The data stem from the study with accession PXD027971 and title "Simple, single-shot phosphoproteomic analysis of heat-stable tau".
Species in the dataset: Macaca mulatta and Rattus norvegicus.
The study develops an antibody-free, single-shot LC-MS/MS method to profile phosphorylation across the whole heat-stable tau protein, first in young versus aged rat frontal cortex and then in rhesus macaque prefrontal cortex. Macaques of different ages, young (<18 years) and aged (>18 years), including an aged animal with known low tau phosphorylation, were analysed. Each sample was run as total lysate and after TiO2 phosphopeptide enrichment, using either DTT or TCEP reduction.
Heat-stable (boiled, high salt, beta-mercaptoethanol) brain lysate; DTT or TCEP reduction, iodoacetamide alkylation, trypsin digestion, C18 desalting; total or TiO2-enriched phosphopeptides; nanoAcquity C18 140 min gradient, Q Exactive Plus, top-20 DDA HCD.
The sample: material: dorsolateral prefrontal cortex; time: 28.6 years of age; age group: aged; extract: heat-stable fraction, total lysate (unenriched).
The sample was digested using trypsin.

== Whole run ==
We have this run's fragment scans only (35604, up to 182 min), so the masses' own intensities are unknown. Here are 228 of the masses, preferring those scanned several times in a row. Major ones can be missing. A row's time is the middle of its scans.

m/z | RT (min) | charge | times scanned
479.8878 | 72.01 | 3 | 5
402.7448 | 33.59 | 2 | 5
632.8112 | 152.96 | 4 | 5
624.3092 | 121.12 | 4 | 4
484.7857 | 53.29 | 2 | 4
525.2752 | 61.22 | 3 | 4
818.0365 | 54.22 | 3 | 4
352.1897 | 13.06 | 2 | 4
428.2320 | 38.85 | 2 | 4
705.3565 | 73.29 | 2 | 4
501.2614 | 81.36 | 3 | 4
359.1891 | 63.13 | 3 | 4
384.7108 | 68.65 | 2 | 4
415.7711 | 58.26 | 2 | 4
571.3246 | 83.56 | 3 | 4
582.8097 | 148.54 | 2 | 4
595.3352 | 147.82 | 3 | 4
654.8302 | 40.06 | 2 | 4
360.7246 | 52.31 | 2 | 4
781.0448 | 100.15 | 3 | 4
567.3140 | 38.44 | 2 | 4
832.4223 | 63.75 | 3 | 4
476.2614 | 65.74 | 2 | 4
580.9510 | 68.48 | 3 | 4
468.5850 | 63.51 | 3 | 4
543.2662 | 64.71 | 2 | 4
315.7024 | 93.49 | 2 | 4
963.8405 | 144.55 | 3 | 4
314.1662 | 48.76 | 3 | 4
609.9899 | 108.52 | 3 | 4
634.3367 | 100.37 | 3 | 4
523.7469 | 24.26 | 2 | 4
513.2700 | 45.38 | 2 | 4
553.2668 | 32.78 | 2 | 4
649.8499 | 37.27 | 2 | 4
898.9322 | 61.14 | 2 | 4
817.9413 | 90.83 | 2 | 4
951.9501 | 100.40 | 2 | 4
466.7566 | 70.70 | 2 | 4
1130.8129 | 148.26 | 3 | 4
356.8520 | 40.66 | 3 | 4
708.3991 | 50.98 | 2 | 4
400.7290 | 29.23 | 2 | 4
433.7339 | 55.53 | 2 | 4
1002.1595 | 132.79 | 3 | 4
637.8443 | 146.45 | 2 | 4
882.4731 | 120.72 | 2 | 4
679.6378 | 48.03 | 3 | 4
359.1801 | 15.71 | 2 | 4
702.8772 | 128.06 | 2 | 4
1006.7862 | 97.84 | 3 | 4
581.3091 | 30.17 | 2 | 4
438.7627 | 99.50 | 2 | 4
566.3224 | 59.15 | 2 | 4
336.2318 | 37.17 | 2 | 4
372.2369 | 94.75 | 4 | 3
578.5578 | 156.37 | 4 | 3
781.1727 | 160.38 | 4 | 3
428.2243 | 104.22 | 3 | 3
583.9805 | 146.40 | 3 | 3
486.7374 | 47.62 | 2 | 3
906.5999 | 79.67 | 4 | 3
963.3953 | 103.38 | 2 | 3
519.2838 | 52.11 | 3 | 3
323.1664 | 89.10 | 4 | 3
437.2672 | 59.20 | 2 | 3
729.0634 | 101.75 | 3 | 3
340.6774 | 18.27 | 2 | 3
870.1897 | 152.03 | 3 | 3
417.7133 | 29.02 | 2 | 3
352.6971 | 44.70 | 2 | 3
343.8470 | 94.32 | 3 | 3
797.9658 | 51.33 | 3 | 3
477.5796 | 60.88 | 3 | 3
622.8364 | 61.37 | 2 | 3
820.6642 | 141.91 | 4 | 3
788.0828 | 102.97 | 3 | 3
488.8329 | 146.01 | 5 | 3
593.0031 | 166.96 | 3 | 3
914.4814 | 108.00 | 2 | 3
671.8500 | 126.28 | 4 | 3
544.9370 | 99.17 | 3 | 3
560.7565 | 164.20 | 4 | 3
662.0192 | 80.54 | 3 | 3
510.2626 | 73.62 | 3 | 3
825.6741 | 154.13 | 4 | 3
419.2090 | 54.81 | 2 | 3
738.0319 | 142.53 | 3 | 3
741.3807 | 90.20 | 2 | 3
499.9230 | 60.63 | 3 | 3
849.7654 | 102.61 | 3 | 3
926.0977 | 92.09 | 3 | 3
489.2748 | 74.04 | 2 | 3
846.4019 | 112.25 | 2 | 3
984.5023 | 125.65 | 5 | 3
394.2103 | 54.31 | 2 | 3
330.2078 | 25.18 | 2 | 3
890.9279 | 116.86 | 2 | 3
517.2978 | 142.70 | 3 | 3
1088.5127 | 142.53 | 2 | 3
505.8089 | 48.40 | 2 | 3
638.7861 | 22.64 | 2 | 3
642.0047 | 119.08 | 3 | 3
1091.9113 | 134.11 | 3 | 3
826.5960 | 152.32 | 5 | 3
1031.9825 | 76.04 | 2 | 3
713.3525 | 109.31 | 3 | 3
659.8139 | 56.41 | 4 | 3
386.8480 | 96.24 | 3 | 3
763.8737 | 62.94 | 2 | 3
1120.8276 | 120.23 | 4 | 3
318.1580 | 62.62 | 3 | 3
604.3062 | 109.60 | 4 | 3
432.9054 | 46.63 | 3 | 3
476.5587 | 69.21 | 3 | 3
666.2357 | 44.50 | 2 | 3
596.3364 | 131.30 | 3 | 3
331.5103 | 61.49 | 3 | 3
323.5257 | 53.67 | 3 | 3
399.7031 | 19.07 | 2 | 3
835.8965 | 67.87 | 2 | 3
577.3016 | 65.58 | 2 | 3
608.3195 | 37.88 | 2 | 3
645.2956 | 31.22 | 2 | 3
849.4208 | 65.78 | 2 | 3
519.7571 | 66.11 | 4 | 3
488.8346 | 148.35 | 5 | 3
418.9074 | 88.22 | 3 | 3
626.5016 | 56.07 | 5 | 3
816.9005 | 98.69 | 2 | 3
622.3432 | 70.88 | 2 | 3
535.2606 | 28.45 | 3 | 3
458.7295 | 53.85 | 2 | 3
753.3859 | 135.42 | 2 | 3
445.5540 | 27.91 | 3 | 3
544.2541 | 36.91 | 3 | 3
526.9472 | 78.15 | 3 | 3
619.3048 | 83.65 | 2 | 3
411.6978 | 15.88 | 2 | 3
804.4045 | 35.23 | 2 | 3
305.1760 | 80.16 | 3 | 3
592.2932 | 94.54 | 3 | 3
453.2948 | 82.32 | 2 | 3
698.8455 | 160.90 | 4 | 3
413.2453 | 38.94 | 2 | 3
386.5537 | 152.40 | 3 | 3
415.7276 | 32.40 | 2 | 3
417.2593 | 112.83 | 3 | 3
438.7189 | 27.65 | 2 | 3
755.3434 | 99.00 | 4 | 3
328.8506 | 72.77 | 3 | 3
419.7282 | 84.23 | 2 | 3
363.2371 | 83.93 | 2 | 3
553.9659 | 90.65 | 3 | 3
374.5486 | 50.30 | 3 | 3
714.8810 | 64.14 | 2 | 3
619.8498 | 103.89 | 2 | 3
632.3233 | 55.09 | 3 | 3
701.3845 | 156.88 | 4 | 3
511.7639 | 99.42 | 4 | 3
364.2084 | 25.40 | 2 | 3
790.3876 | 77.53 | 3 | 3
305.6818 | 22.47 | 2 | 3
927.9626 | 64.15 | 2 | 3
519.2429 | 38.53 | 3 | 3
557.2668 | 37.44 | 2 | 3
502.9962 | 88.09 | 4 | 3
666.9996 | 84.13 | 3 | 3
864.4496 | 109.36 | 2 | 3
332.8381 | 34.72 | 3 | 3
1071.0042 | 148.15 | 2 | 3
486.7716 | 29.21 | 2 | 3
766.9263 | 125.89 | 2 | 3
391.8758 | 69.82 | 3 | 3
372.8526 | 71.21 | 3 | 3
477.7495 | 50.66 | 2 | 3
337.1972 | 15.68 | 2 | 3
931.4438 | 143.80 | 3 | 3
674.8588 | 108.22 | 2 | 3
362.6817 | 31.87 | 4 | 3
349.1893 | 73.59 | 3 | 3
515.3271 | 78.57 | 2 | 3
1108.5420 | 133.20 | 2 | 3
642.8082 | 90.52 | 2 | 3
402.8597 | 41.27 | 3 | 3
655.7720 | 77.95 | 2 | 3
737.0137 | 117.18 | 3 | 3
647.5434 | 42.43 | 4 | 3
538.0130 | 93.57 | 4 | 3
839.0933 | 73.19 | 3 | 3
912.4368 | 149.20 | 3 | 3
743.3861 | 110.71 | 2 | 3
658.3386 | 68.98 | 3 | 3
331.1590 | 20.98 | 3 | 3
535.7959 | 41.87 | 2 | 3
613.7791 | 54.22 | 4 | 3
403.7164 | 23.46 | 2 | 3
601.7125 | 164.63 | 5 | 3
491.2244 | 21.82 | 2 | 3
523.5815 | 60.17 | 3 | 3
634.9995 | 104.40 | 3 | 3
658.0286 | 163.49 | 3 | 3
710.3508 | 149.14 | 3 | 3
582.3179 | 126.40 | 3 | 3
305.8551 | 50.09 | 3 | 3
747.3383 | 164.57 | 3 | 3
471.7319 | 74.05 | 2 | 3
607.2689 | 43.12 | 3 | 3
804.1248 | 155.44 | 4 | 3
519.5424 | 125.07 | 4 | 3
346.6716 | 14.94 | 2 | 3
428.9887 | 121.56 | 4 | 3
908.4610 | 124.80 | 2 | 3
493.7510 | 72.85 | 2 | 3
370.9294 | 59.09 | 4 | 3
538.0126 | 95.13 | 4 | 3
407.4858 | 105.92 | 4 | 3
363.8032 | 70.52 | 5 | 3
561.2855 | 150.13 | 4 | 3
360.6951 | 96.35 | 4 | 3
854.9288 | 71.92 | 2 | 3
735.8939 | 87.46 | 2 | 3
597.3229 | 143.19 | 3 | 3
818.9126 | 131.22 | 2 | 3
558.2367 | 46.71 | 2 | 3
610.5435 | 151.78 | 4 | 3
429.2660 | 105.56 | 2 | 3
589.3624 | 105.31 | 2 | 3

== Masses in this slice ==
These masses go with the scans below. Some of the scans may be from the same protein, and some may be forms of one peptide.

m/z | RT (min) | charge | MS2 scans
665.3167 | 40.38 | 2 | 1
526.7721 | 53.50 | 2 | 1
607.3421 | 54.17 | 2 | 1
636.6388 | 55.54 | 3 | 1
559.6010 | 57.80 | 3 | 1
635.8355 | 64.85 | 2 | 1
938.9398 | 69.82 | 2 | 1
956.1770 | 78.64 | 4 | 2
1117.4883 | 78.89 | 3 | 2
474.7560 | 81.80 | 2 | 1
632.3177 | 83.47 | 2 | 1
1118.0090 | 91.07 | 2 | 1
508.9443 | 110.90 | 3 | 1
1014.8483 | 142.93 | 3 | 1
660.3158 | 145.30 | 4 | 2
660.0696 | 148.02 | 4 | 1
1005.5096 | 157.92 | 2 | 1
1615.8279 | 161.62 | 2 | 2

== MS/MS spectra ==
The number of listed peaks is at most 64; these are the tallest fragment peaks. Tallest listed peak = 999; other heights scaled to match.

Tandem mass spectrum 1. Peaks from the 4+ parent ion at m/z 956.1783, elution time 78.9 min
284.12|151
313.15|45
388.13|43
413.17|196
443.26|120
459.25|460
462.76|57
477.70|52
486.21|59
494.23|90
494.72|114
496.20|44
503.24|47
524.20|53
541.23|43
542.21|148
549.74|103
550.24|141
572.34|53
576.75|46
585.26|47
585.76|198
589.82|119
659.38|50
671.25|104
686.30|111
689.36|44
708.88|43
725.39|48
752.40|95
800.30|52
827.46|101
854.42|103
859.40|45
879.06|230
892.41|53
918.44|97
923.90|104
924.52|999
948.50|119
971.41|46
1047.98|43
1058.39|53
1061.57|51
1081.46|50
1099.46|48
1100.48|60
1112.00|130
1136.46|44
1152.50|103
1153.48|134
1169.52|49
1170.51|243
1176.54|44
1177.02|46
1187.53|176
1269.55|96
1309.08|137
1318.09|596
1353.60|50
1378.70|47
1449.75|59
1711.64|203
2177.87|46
Leading candidate: QESKTEGNNQAPGEEEEEEEEATNTHPPASLPSQK [90%]
Source protein: Chromogranin-A (CHGA, H9FPA7)
Fragment ions: 459.25 is y4; 572.34 is y5; 659.38 is y6; 827.46 is y8; 924.52 is y9; 462.76 is y9++; 1061.57 is y10; 689.36 is y13++; 918.44 is y17++; 1112.00 is y20++; 1176.54 is y21++; 1269.55 is y23++; 1318.09 is y24++; 879.06 is y24+++; 1353.60 is y25++; 494.72 is b9++; 1187.53 is b11; 1309.08 is y24-H2O++; 686.30 is b6-NH3; 971.41 is b9-NH3; 486.21 is b9-NH3++; 1099.46 is b10-NH3; 549.74 is b10-H2O++; 550.24 is b10-NH3++; 1169.52 is b11-H2O; 1170.51 is b11-NH3; 585.26 is b11-H2O++; 585.76 is b11-NH3++; 284.12 is internal PGE; 313.15 is internal PSQ; 388.13 is internal EEE; 413.17 is internal PGEE; 671.25 is internal PGEEEE

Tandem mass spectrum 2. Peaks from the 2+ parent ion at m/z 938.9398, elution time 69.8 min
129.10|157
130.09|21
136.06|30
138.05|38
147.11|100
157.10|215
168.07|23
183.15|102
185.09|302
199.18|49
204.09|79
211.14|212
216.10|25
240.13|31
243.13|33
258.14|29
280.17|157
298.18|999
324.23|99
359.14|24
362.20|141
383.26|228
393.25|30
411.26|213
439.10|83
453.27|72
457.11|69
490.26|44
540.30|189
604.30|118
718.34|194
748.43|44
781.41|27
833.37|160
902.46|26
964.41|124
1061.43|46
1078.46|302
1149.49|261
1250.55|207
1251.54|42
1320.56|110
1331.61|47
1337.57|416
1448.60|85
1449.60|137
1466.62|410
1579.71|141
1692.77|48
Leading candidate: SPLIESTANMDNNQSQK [99%]
Source protein: Protein phosphatase 1 regulatory subunit (PPP1R12A, I0FRY0)
Fragment ions: 147.11 is y1; 362.20 is y3; 490.26 is y4; 604.30 is y5; 718.34 is y6; 833.37 is y7; 964.41 is y8; 1078.46 is y9; 1149.49 is y10; 1250.55 is y11; 1337.57 is y12; 1466.62 is y13; 1579.71 is y14; 1692.77 is y15; 185.09 is b2; 298.18 is b3; 411.26 is b4; 540.30 is b5; 129.10 is y1-H2O; 130.09 is y1-NH3; 258.14 is y2-NH3; 1061.43 is y9-NH3; 1320.56 is y12-NH3; 1448.60 is y13-H2O; 1449.60 is y13-NH3; 280.17 is b3-H2O; 393.25 is b4-H2O; 781.41 is b8-H2O; 157.10 is a2; 383.26 is a4; 183.15 is internal PL-CO; 211.14 is internal PL; 216.10 is internal QS; 243.13 is internal IE; 324.23 is internal PLI; 453.27 is internal PLIE

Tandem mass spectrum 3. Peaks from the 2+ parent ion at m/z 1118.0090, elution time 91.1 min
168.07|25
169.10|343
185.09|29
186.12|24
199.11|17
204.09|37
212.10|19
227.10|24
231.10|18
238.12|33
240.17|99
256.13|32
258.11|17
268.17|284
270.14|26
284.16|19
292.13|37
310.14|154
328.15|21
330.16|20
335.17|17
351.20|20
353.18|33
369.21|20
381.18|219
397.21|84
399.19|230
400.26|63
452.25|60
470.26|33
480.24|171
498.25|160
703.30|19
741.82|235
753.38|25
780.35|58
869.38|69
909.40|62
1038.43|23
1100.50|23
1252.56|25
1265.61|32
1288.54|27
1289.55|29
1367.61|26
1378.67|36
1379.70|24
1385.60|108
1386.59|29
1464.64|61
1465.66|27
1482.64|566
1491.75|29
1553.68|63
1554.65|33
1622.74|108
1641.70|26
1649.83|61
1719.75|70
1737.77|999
Leading candidate: ETPAVPSAPPSYEEATSGEGMK [99%]
Source protein: Protein lifeguard 2 (EGK_03626, G7N6X8)
Fragment ions: 335.17 is y3; 780.35 is y8; 909.40 is y9; 1038.43 is y10; 1288.54 is y12; 1385.60 is y13; 1482.64 is y14; 741.82 is y14++; 1553.68 is y15; 1737.77 is y17; 869.38 is y17++; 231.10 is b2; 328.15 is b3; 399.19 is b4; 498.25 is b5; 753.38 is b8; 1464.64 is y14-H2O; 1719.75 is y17-H2O; 310.14 is b3-H2O; 381.18 is b4-H2O; 480.24 is b5-H2O; 470.26 is a5; 169.10 is internal PA; 185.09 is internal PS; 199.11 is internal TP; 238.12 is internal PSA-H2O; 256.13 is internal PSA; 268.17 is internal PAV; 270.14 is internal TPA; 284.16 is internal VPS; 353.18 is internal PSAP; 369.21 is internal TPAV; 452.25 is internal PAVPS

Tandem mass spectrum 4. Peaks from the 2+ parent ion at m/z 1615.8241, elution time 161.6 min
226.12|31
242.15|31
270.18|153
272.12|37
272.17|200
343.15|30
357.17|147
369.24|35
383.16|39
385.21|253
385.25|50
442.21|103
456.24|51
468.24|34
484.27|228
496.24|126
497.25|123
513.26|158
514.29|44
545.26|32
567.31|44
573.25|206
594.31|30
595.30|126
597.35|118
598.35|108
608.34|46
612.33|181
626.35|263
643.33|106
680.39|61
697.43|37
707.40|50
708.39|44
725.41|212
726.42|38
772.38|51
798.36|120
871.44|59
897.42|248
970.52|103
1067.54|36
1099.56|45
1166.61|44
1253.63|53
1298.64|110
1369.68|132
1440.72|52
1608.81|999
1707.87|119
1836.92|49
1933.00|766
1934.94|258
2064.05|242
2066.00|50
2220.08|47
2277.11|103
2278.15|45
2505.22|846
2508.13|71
Leading candidate: IQDVGLVPMGGVMPGAVPAAAAQEVVEEEIPR selected as M+1 [99%]
Source protein: Mitochondrial dicarboxylate carrier (SLC25A10, F7H0R4)
Fragment ions: 272.17 is y2; 385.25 is y3; 514.29 is y4; 643.33 is y5; 772.38 is y6; 871.44 is y7; 970.52 is y8; 1099.56 is y9; 1298.64 is y11; 1369.68 is y12; 1440.72 is y13; 1608.81 is y15; 1707.87 is y16; 1933.00 is y19; 2064.05 is y20; 2220.08 is y22; 2277.11 is y23; 2505.22 is y25; 242.15 is b2; 357.17 is b3; 456.24 is b4; 513.26 is b5; 626.35 is b6; 725.41 is b7; 1067.54 is b11; 1166.61 is b12; 496.24 is b5-NH3; 608.34 is b6-H2O; 707.40 is b7-H2O; 708.39 is b7-NH3; 598.35 is a6; 226.12 is internal PGA; 270.18 is internal VGL; 272.12 is internal DVG; 369.24 is internal VGLV; 385.21 is internal DVGL; 442.21 is internal PMGGV; 573.25 is internal PMGGVM

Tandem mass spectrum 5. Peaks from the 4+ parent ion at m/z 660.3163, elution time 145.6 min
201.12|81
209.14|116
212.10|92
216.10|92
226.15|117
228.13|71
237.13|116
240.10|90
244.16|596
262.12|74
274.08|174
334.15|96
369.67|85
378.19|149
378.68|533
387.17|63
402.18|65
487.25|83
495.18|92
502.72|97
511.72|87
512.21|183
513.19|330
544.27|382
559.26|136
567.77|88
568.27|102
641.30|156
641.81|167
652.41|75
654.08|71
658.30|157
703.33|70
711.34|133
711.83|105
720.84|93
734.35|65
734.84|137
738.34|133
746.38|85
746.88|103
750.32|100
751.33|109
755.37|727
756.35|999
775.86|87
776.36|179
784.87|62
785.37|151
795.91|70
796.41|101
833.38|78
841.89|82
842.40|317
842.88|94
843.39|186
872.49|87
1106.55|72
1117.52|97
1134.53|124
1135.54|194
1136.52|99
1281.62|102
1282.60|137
Leading candidate: FN(deam)GGGHINHSIFWTNLSPNGGGEPK [35%]; or FNGGGHIN(deam)HSIFWTNLSPNGGGEPK [35%]; or FNGGGHINHSIFWTNLSPN(deam)GGGEPK [15%]
Source protein: Superoxide dismutase [Mn], mitochondrial (SOD2, Q8HXP2)
Fragment ions (first sequence): 244.16 is y2; 487.25 is y5; 544.27 is y6; 755.37 is y8; 378.19 is y8++; 842.40 is y9; 511.72 is b10++; 1135.54 is b11; 568.27 is b11++; 1282.60 is b12; 641.81 is b12++; 734.84 is b13++; 785.37 is b14++; 226.15 is y2-H2O; 641.30 is y7-NH3; 738.34 is y8-NH3; 369.67 is y8-NH3++; 502.72 is b10-H2O++; 1117.52 is b11-H2O; 559.26 is b11-H2O++; 776.36 is b14-H2O++; 833.38 is b15-H2O++; 201.12 is internal SI; 212.10 is internal PN; 216.10 is internal TN; 228.13 is internal IN; 334.15 is internal FW; 402.18 is internal WTN; 512.21 is internal PNGGGE

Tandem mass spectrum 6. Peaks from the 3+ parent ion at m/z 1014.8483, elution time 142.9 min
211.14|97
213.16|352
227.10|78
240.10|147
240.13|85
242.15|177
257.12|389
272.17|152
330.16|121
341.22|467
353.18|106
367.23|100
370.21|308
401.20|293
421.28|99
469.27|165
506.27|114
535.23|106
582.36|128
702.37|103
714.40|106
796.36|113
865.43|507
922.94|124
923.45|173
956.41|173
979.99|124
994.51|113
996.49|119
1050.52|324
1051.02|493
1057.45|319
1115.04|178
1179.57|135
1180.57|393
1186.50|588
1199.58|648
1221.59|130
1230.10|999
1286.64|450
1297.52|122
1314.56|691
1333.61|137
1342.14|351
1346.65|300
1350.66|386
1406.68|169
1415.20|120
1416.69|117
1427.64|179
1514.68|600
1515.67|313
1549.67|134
Leading candidate: VLQQLTEEAALDEASGFNIPAEQASRPR selected as M+2 [90%]
Source protein: Abscission/NoCut checkpoint regulator (ZFYVE19, A0A1D5QII7)
Fragment ions: 272.17 is y2; 714.40 is y6; 506.27 is y9++; 865.43 is y16++; 922.94 is y17++; 1050.52 is y20++; 1115.04 is y21++; 1179.57 is y22++; 1230.10 is y23++; 1286.64 is y24++; 1350.66 is y25++; 213.16 is b2; 341.22 is b3; 469.27 is b4; 582.36 is b5; 1221.59 is y23-NH3++; 1342.14 is y25-NH3++; 994.51 is b9-H2O; 370.21 is internal LQQ; 923.45 is y17++ M+1; 1051.02 is y20++ M+1

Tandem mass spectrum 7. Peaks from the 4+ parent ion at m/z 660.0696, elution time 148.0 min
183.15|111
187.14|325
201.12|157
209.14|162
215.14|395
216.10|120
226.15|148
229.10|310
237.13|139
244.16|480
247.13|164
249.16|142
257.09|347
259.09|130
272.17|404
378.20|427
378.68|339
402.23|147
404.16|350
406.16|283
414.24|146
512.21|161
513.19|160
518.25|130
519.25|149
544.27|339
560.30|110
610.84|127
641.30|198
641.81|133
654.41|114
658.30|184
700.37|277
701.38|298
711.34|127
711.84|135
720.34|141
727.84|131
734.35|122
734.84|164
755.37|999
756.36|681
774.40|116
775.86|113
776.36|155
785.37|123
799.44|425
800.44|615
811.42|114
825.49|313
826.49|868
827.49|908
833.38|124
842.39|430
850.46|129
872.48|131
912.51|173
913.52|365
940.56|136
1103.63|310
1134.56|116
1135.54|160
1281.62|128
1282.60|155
Leading candidate: FNGGGHINHSIFWTNLSPNGGGEPK [90%]
Source protein: Superoxide dismutase [Mn], mitochondrial (SOD2, Q8HXP2)
Fragment ions: 244.16 is y2; 544.27 is y6; 755.37 is y8; 842.39 is y9; 1134.56 is b11; 1281.62 is b12; 641.30 is b12++; 734.35 is b13++; 226.15 is y2-H2O; 775.86 is b14-H2O++; 776.36 is b14-NH3++; 833.38 is b15-NH3++; 734.84 is b13++ M+1

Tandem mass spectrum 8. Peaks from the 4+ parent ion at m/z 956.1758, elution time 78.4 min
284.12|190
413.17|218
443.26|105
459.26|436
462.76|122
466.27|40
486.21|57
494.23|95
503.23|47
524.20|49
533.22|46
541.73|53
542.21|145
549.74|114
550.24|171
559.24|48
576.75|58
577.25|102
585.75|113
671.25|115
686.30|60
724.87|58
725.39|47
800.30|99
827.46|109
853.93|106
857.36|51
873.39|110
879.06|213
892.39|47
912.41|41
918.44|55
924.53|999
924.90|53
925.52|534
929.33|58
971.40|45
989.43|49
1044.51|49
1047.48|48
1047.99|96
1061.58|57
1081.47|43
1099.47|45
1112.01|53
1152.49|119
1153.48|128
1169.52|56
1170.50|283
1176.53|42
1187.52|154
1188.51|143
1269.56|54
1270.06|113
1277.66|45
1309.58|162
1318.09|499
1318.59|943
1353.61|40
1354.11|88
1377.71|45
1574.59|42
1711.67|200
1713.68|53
The same precursor as scan 1. The peaks in common include that scan's y10, y17++, y20++, y21++, y23++, y24++, y24+++ and y25++.
Leading candidate: QESKTEGNNQAPGEEEEEEEEATNTHPPASLPSQK [90%]
Source protein: Chromogranin-A (CHGA, H9FPA7)
Fragment ions: 459.26 is y4; 827.46 is y8; 924.53 is y9; 462.76 is y9++; 1061.58 is y10; 1377.71 is y13; 724.87 is y14++; 853.93 is y16++; 918.44 is y17++; 1047.48 is y19++; 1112.01 is y20++; 1176.53 is y21++; 1269.56 is y23++; 1318.09 is y24++; 879.06 is y24+++; 1353.61 is y25++; 1187.52 is b11; 1309.58 is y24-NH3++; 686.30 is b6-NH3; 857.36 is b8-NH3; 971.40 is b9-NH3; 486.21 is b9-NH3++; 1099.47 is b10-NH3; 549.74 is b10-H2O++; 550.24 is b10-NH3++; 1169.52 is b11-H2O; 1170.50 is b11-NH3; 585.75 is b11-NH3++; 284.12 is internal PGE; 413.17 is internal PGEE; 466.27 is internal PPASL; 542.21 is internal PGEEE; 671.25 is internal PGEEEE; 1047.99 is y19++ M+1; 1270.06 is y23++ M+1; 1318.59 is y24++ M+1; 1354.11 is y25++ M+1

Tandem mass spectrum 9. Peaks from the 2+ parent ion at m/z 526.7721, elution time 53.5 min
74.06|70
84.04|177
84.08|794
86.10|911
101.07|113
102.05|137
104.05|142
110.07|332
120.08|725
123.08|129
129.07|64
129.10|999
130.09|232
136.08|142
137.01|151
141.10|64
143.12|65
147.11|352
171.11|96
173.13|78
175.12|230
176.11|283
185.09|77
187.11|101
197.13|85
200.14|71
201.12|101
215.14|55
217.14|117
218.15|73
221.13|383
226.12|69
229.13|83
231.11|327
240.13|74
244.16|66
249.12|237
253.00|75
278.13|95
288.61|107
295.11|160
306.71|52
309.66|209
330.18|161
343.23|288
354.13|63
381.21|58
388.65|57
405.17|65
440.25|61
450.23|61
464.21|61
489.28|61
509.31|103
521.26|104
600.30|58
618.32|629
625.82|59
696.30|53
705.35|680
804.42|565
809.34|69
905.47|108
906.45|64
Leading candidate: FTVSPASTSR [99%]
Source protein: non-specific serine/threonine protein kinase (AATK, A0A5F8AIF6)
Fragment ions: 175.12 is y1; 450.23 is y4; 521.26 is y5; 618.32 is y6; 309.66 is y6++; 705.35 is y7; 804.42 is y8; 905.47 is y9; 249.12 is b2; 231.11 is b2-H2O; 330.18 is b3-H2O; 221.13 is a2; 74.06 is Imm-T; 120.08 is Imm-F

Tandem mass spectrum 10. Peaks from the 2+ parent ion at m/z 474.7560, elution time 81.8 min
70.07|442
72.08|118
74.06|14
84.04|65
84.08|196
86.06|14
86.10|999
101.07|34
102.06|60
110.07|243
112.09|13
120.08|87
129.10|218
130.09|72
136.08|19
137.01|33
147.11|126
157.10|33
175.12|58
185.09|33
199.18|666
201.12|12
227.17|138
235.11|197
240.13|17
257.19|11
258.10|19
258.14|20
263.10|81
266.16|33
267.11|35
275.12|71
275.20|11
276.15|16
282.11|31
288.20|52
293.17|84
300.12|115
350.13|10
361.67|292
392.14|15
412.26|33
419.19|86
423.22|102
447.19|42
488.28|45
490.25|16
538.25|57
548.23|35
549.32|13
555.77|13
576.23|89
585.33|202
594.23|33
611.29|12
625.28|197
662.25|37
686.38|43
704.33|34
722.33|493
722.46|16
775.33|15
Leading candidate: LLPSDFEK [99%]
Source protein: SH3 domain-containing kinase-binding protein 1 (SH3KBP1, F7B4U6)
Fragment ions: 147.11 is y1; 276.15 is y2; 423.22 is y3; 538.25 is y4; 625.28 is y5; 722.33 is y6; 361.67 is y6++; 227.17 is b2; 129.10 is y1-H2O; 130.09 is y1-NH3; 258.14 is y2-H2O; 704.33 is y6-H2O; 199.18 is a2; 157.10 is internal PS-CO; 185.09 is internal PS; 235.11 is internal DF-CO; 263.10 is internal DF; 282.11 is internal PSD-H2O; 300.12 is internal PSD; 350.13 is internal SDF; 392.14 is internal DFE; 447.19 is internal PSDF; 576.23 is internal PSDFE; 70.07 is Imm-P; 84.04 is Imm-E-H2O; 84.08 is Imm-K-NH3; 86.10 is Imm-L/I; 102.06 is Imm-E; 120.08 is Imm-F
Looks chimeric with: HHEEEIVHHKK (3+), giving 275.12 is b2; 275.20 is y2; 412.26 is y3; 549.32 is y4; 662.25 is b5; 775.33 is b6

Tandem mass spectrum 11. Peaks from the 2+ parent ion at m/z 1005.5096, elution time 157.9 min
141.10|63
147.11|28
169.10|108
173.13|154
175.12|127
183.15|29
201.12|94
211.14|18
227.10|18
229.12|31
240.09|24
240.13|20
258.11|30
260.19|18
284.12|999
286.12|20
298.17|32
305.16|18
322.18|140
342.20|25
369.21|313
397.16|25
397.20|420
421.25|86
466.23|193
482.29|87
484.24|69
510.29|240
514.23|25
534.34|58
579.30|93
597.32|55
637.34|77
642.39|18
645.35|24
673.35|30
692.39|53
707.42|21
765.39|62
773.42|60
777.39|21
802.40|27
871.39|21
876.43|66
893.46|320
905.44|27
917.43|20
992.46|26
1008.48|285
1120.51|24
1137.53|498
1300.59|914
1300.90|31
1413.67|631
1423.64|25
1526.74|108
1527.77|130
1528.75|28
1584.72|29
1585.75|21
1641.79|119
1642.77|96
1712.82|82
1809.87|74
Leading candidate: SLPADILYEDQQCLVFR [99%]
Source protein: Histidine triad nucleotide binding protein 2 (HINT2, F7GRL0)
Fragment ions: 175.12 is y1; 322.18 is y2; 421.25 is y3; 534.34 is y4; 637.34 is y5; 893.46 is y7; 1008.48 is y8; 1137.53 is y9; 1300.59 is y10; 1413.67 is y11; 1641.79 is y13; 1712.82 is y14; 1809.87 is y15; 905.44 is y15++; 201.12 is b2; 298.17 is b3; 369.21 is b4; 484.24 is b5; 597.32 is b6; 305.16 is y2-NH3; 876.43 is y7-NH3; 1120.51 is y9-NH3; 466.23 is b5-H2O; 692.39 is b7-H2O; 173.13 is a2; 141.10 is internal PA-CO; 169.10 is internal PA; 183.15 is internal LP-CO; 211.14 is internal LP; 229.12 is internal DI; 284.12 is internal PAD; 342.20 is internal DIL; 397.20 is internal LPAD; 510.29 is internal PADIL; 673.35 is internal PADILY

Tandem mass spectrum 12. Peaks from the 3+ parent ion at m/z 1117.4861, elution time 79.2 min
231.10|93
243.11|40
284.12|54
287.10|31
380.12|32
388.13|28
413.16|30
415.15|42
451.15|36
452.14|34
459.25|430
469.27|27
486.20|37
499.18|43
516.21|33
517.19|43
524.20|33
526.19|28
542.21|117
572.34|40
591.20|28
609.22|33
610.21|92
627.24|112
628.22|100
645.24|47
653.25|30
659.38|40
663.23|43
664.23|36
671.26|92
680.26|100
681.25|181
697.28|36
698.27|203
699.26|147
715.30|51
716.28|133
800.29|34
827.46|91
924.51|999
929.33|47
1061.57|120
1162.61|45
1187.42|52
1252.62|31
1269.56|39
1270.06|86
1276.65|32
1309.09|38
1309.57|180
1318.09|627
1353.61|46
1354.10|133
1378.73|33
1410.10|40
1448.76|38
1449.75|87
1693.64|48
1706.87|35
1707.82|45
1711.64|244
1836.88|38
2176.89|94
Compared with scan 8, this peptide measures about 471.24 Da lighter. Recurring here: scan 8's y4, y8, y9, y10, y23++, y24++ and y25++. Shifted by that mass: that scan's b11 to 716.28 (b7 here).
Leading candidate: TEGNN(deam)QAPGEEEEEEEEATNTHPPASLPSQK [50%]; or TEGN(deam)NQAPGEEEEEEEEATNTHPPASLPSQK [40%]
Source protein: Chromogranin-A (CHGA, H9FPA7)
Fragment ions (first sequence): 459.25 is y4; 572.34 is y5; 659.38 is y6; 827.46 is y8; 924.51 is y9; 1061.57 is y10; 1162.61 is y11; 1276.65 is y12; 1448.76 is y14; 1706.87 is y16; 1269.56 is y23++; 1318.09 is y24++; 1353.61 is y25++; 231.10 is b2; 517.19 is b5; 645.24 is b6; 716.28 is b7; 1309.09 is y24-H2O++; 1309.57 is y24-NH3++; 499.18 is b5-H2O; 627.24 is b6-H2O; 628.22 is b6-NH3; 698.27 is b7-H2O; 699.26 is b7-NH3; 284.12 is internal PGE; 287.10 is internal GNN(deam); 388.13 is internal EEE; 413.16 is internal PGEE; 415.15 is internal GNN(deam)Q; 542.21 is internal PGEEE; 1270.06 is y23++ M+1; 1354.10 is y25++ M+1

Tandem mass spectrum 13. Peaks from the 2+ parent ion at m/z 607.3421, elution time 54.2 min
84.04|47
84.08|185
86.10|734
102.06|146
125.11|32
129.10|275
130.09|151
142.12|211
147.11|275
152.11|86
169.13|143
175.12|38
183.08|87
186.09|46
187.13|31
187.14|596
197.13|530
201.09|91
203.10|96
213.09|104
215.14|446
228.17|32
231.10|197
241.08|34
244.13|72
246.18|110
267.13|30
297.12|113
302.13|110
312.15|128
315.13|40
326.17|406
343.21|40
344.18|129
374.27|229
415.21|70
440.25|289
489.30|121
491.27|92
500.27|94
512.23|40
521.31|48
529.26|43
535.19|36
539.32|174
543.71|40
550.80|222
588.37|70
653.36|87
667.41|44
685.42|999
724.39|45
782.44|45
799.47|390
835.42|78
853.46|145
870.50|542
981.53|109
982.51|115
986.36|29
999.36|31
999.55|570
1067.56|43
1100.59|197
Leading candidate: LTEANPVDKVK [99%]
Source protein: Mitochondrial dicarboxylate carrier (SLC25A10, F7H0R4)
Fragment ions: 147.11 is y1; 246.18 is y2; 374.27 is y3; 489.30 is y4; 588.37 is y5; 685.42 is y6; 343.21 is y6++; 799.47 is y7; 870.50 is y8; 999.55 is y9; 500.27 is y9++; 1100.59 is y10; 550.80 is y10++; 215.14 is b2; 344.18 is b3; 415.21 is b4; 529.26 is b5; 129.10 is y1-H2O; 130.09 is y1-NH3; 228.17 is y2-H2O; 667.41 is y6-H2O; 782.44 is y7-NH3; 981.53 is y9-H2O; 982.51 is y9-NH3; 491.27 is y9-H2O++; 197.13 is b2-H2O; 326.17 is b3-H2O; 512.23 is b5-NH3; 187.14 is a2; 183.08 is internal EA-H2O; 186.09 is internal AN; 201.09 is internal EA; 203.10 is internal TE-CO; 213.09 is internal TE-H2O; 231.10 is internal TE; 244.13 is internal DK; 297.12 is internal EAN-H2O; 302.13 is internal TEA; 312.15 is internal PVD; 315.13 is internal EAN; 440.25 is internal PVDK; 539.32 is internal PVDKV; 84.04 is Imm-E-H2O; 84.08 is Imm-K-NH3; 86.10 is Imm-L/I; 102.06 is Imm-E

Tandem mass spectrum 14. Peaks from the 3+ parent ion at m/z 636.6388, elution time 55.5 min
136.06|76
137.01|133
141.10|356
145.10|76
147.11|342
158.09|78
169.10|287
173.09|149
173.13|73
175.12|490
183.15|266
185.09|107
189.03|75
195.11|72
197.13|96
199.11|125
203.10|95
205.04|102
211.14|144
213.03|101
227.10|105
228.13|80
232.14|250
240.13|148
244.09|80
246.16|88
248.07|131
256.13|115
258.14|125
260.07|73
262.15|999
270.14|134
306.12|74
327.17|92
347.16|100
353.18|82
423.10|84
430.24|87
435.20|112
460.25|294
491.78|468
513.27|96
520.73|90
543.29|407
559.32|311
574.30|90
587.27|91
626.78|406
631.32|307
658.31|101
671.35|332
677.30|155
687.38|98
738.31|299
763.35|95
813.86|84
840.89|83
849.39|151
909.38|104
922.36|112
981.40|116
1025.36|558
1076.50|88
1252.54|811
Leading candidate: LPATTATPDSSKTEMDSR [99%]
Source protein: SH3 domain-containing kinase-binding protein 1 (SH3KBP1, F7B4U6)
Fragment ions: 175.12 is y1; 262.15 is y2; 738.31 is y6; 520.73 is y9++; 1252.54 is y11; 626.78 is y11++; 677.30 is y12++; 763.35 is y14++; 813.86 is y15++; 849.39 is y16++; 211.14 is b2; 158.09 is y1-NH3; 840.89 is y16-NH3++; 183.15 is a2; 270.14 is internal PAT

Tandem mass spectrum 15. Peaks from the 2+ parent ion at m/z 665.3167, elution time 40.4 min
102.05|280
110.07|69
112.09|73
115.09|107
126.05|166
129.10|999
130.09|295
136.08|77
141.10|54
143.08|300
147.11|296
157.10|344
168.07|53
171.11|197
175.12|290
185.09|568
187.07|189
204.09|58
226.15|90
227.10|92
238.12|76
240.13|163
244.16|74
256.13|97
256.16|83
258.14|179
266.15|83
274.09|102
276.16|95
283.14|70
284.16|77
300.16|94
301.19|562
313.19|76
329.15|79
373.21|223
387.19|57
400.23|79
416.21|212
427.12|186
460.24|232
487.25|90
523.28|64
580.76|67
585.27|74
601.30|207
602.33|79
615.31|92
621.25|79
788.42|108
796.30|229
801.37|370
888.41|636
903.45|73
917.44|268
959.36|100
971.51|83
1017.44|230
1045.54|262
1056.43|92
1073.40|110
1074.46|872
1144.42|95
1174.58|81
Leading candidate: AALGESGEQADGPK [99%]
Source protein: Protein tyrosine phosphatase receptor type N2 (PTPRN2, F6UWH5)
Fragment ions: 147.11 is y1; 244.16 is y2; 301.19 is y3; 416.21 is y4; 487.25 is y5; 615.31 is y6; 801.37 is y8; 888.41 is y9; 1017.44 is y10; 1074.46 is y11; 143.08 is b2; 256.16 is b3; 313.19 is b4; 129.10 is y1-H2O; 130.09 is y1-NH3; 226.15 is y2-H2O; 284.16 is y3-NH3; 585.27 is y12-H2O++; 115.09 is a2; 300.16 is internal LGE; 329.15 is internal EQA; 387.19 is internal LGES; 102.05 is Imm-E

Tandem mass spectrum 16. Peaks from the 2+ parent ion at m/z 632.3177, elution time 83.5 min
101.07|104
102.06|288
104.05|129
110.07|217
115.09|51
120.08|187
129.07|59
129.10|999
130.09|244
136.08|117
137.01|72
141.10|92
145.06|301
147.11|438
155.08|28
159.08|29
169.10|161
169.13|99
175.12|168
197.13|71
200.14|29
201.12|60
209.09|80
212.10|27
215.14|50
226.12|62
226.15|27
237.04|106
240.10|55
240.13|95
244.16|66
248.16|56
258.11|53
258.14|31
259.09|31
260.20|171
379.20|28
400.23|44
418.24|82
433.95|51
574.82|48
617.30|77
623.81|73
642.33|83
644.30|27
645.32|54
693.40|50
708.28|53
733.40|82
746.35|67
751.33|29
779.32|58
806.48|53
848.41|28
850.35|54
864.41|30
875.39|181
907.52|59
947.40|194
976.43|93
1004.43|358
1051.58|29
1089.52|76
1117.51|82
Leading candidate: RISEMEEELK [80%]
Source protein: Protein phosphatase 1 regulatory subunit (PPP1R12A, I0FRY0), if the peptide is right
Fragment ions: 147.11 is y1; 260.20 is y2; 617.30 is b5; 746.35 is b6; 875.39 is b7; 1004.43 is b8; 1117.51 is b9; 129.10 is y1-H2O; 130.09 is y1-NH3; 976.43 is y8-H2O; 1089.52 is y9-H2O; 623.81 is prec-NH3++; 102.06 is Imm-E; 104.05 is Imm-M

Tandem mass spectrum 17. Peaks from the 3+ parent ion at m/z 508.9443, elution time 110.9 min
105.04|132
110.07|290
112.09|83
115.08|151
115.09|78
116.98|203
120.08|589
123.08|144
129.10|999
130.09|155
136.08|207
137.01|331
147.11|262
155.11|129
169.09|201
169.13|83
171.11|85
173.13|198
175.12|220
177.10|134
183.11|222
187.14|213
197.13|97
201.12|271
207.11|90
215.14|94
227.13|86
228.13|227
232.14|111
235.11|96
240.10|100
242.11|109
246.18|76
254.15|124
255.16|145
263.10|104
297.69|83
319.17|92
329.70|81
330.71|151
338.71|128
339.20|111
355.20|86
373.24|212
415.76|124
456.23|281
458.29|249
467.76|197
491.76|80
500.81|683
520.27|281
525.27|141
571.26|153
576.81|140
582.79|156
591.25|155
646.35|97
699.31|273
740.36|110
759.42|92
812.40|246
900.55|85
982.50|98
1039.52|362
Leading candidate: LSATLGGLLQDHGSR [99%]
Source protein: Protein tyrosine phosphatase receptor type N2 (PTPRN2, F6UWH5)
Fragment ions: 175.12 is y1; 319.17 is y3; 456.23 is y4; 571.26 is y5; 699.31 is y6; 812.40 is y7; 982.50 is y9; 491.76 is y9++; 1039.52 is y10; 520.27 is y10++; 576.81 is y11++; 201.12 is b2; 183.11 is b2-H2O; 254.15 is b3-H2O; 355.20 is b4-H2O; 173.13 is a2; 228.13 is internal LGG; 110.07 is Imm-H; 112.09 is Imm-R-NH3

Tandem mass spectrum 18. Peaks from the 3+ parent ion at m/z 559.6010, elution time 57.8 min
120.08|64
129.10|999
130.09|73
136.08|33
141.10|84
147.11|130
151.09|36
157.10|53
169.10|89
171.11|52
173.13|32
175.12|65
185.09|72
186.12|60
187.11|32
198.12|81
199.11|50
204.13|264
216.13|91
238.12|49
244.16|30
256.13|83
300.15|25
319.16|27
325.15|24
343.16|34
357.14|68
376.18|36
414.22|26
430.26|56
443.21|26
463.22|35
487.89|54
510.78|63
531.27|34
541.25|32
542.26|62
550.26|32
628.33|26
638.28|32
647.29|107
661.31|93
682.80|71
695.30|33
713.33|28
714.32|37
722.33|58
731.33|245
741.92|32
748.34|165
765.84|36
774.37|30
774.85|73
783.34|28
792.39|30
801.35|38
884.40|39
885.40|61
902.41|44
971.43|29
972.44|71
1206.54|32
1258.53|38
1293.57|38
Leading candidate: unidentified

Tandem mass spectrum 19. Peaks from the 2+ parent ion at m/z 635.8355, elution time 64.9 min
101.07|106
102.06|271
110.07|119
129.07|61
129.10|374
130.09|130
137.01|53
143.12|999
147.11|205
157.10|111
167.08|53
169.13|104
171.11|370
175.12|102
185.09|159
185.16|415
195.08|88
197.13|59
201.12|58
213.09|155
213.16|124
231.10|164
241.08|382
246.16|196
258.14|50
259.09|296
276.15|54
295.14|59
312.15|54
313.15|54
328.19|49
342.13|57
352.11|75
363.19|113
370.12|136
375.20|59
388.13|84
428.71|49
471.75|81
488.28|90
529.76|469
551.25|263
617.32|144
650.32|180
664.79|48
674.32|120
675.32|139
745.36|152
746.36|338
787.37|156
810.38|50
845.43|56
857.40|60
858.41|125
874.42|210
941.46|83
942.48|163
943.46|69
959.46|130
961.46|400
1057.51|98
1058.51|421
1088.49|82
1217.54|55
Leading candidate: LVPSQEEIEAR [99%]
Source protein: Abscission/NoCut checkpoint regulator (ZFYVE19, A0A1D5QII7)
Fragment ions: 175.12 is y1; 246.16 is y2; 375.20 is y3; 488.28 is y4; 617.32 is y5; 746.36 is y6; 874.42 is y7; 961.46 is y8; 1058.51 is y9; 529.76 is y9++; 213.16 is b2; 857.40 is y7-NH3; 428.71 is y7-H2O++; 185.16 is a2; 295.14 is internal PSQ-H2O; 313.15 is internal PSQ; 101.07 is Imm-Q; 102.06 is Imm-E
Looks chimeric with: AVEEEEEETAHVGMSEK (3+), giving 147.11 is y1; 171.11 is b2; 276.15 is y2; 363.19 is y3; 551.25 is y5; 650.32 is y6; 787.37 is y7; 858.41 is y8; 959.46 is y9; 1088.49 is y10; 1217.54 is y11

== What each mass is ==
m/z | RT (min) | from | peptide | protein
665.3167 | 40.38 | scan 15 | AALGESGEQADGPK | PTPRN2
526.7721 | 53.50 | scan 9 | FTVSPASTSR | AATK
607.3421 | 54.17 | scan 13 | LTEANPVDKVK | SLC25A10
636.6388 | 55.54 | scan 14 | LPATTATPDSSKTEMDSR | SH3KBP1
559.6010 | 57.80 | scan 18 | unassigned | -
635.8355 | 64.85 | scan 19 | LVPSQEEIEAR | ZFYVE19
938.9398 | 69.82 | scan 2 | SPLIESTANMDNNQSQK | PPP1R12A
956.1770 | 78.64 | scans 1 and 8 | QESKTEGNNQAPGEEEEEEEEATNTHPPASLPSQK | CHGA
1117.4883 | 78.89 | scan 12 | TEGNN(deam)QAPGEEEEEEEEATNTHPPASLPSQK (site uncertain) | CHGA
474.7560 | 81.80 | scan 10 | LLPSDFEK | SH3KBP1
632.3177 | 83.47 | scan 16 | RISEMEEELK (uncertain) | PPP1R12A, if the peptide is right
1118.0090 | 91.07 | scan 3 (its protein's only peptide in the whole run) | ETPAVPSAPPSYEEATSGEGMK | Protein lifeguard 2 (G7N6X8) (rests on one peptide)
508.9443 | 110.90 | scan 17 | LSATLGGLLQDHGSR | PTPRN2
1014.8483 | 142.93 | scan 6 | VLQQLTEEAALDEASGFNIPAEQASRPR selected as M+2 | ZFYVE19
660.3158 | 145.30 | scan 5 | FN(deam)GGGHINHSIFWTNLSPNGGGEPK (site uncertain) | SOD2
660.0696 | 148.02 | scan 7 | FNGGGHINHSIFWTNLSPNGGGEPK | SOD2
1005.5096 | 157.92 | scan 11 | SLPADILYEDQQCLVFR | HINT2
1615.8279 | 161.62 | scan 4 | IQDVGLVPMGGVMPGAVPAAAAQEVVEEEIPR selected as M+1 | SLC25A10

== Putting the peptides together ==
- Scans 1, 8 and 12: 2 peptides of Chromogranin-A (CHGA, H9FPA7). These scans cover residues 159-193 of its 458 residues.
- Scans 4 and 13: 2 peptides of Mitochondrial dicarboxylate carrier (SLC25A10, F7H0R4). These scans cover residues 92-123 and 134-144 of its 442 residues.
- Scans 6 and 19: 2 peptides of Abscission/NoCut checkpoint regulator (ZFYVE19, A0A1D5QII7). These scans cover residues 191-201 and 365-392 of its 469 residues.
- Scans 10 and 14: 2 peptides of SH3 domain-containing kinase-binding protein 1 (SH3KBP1, F7B4U6). These scans cover residues 292-309 and 369-376 of its 709 residues.
- Scans 15 and 17: 2 peptides of Protein tyrosine phosphatase receptor type N2 (PTPRN2, F6UWH5). These scans cover residues 355-368 and 395-409 of its 1015 residues.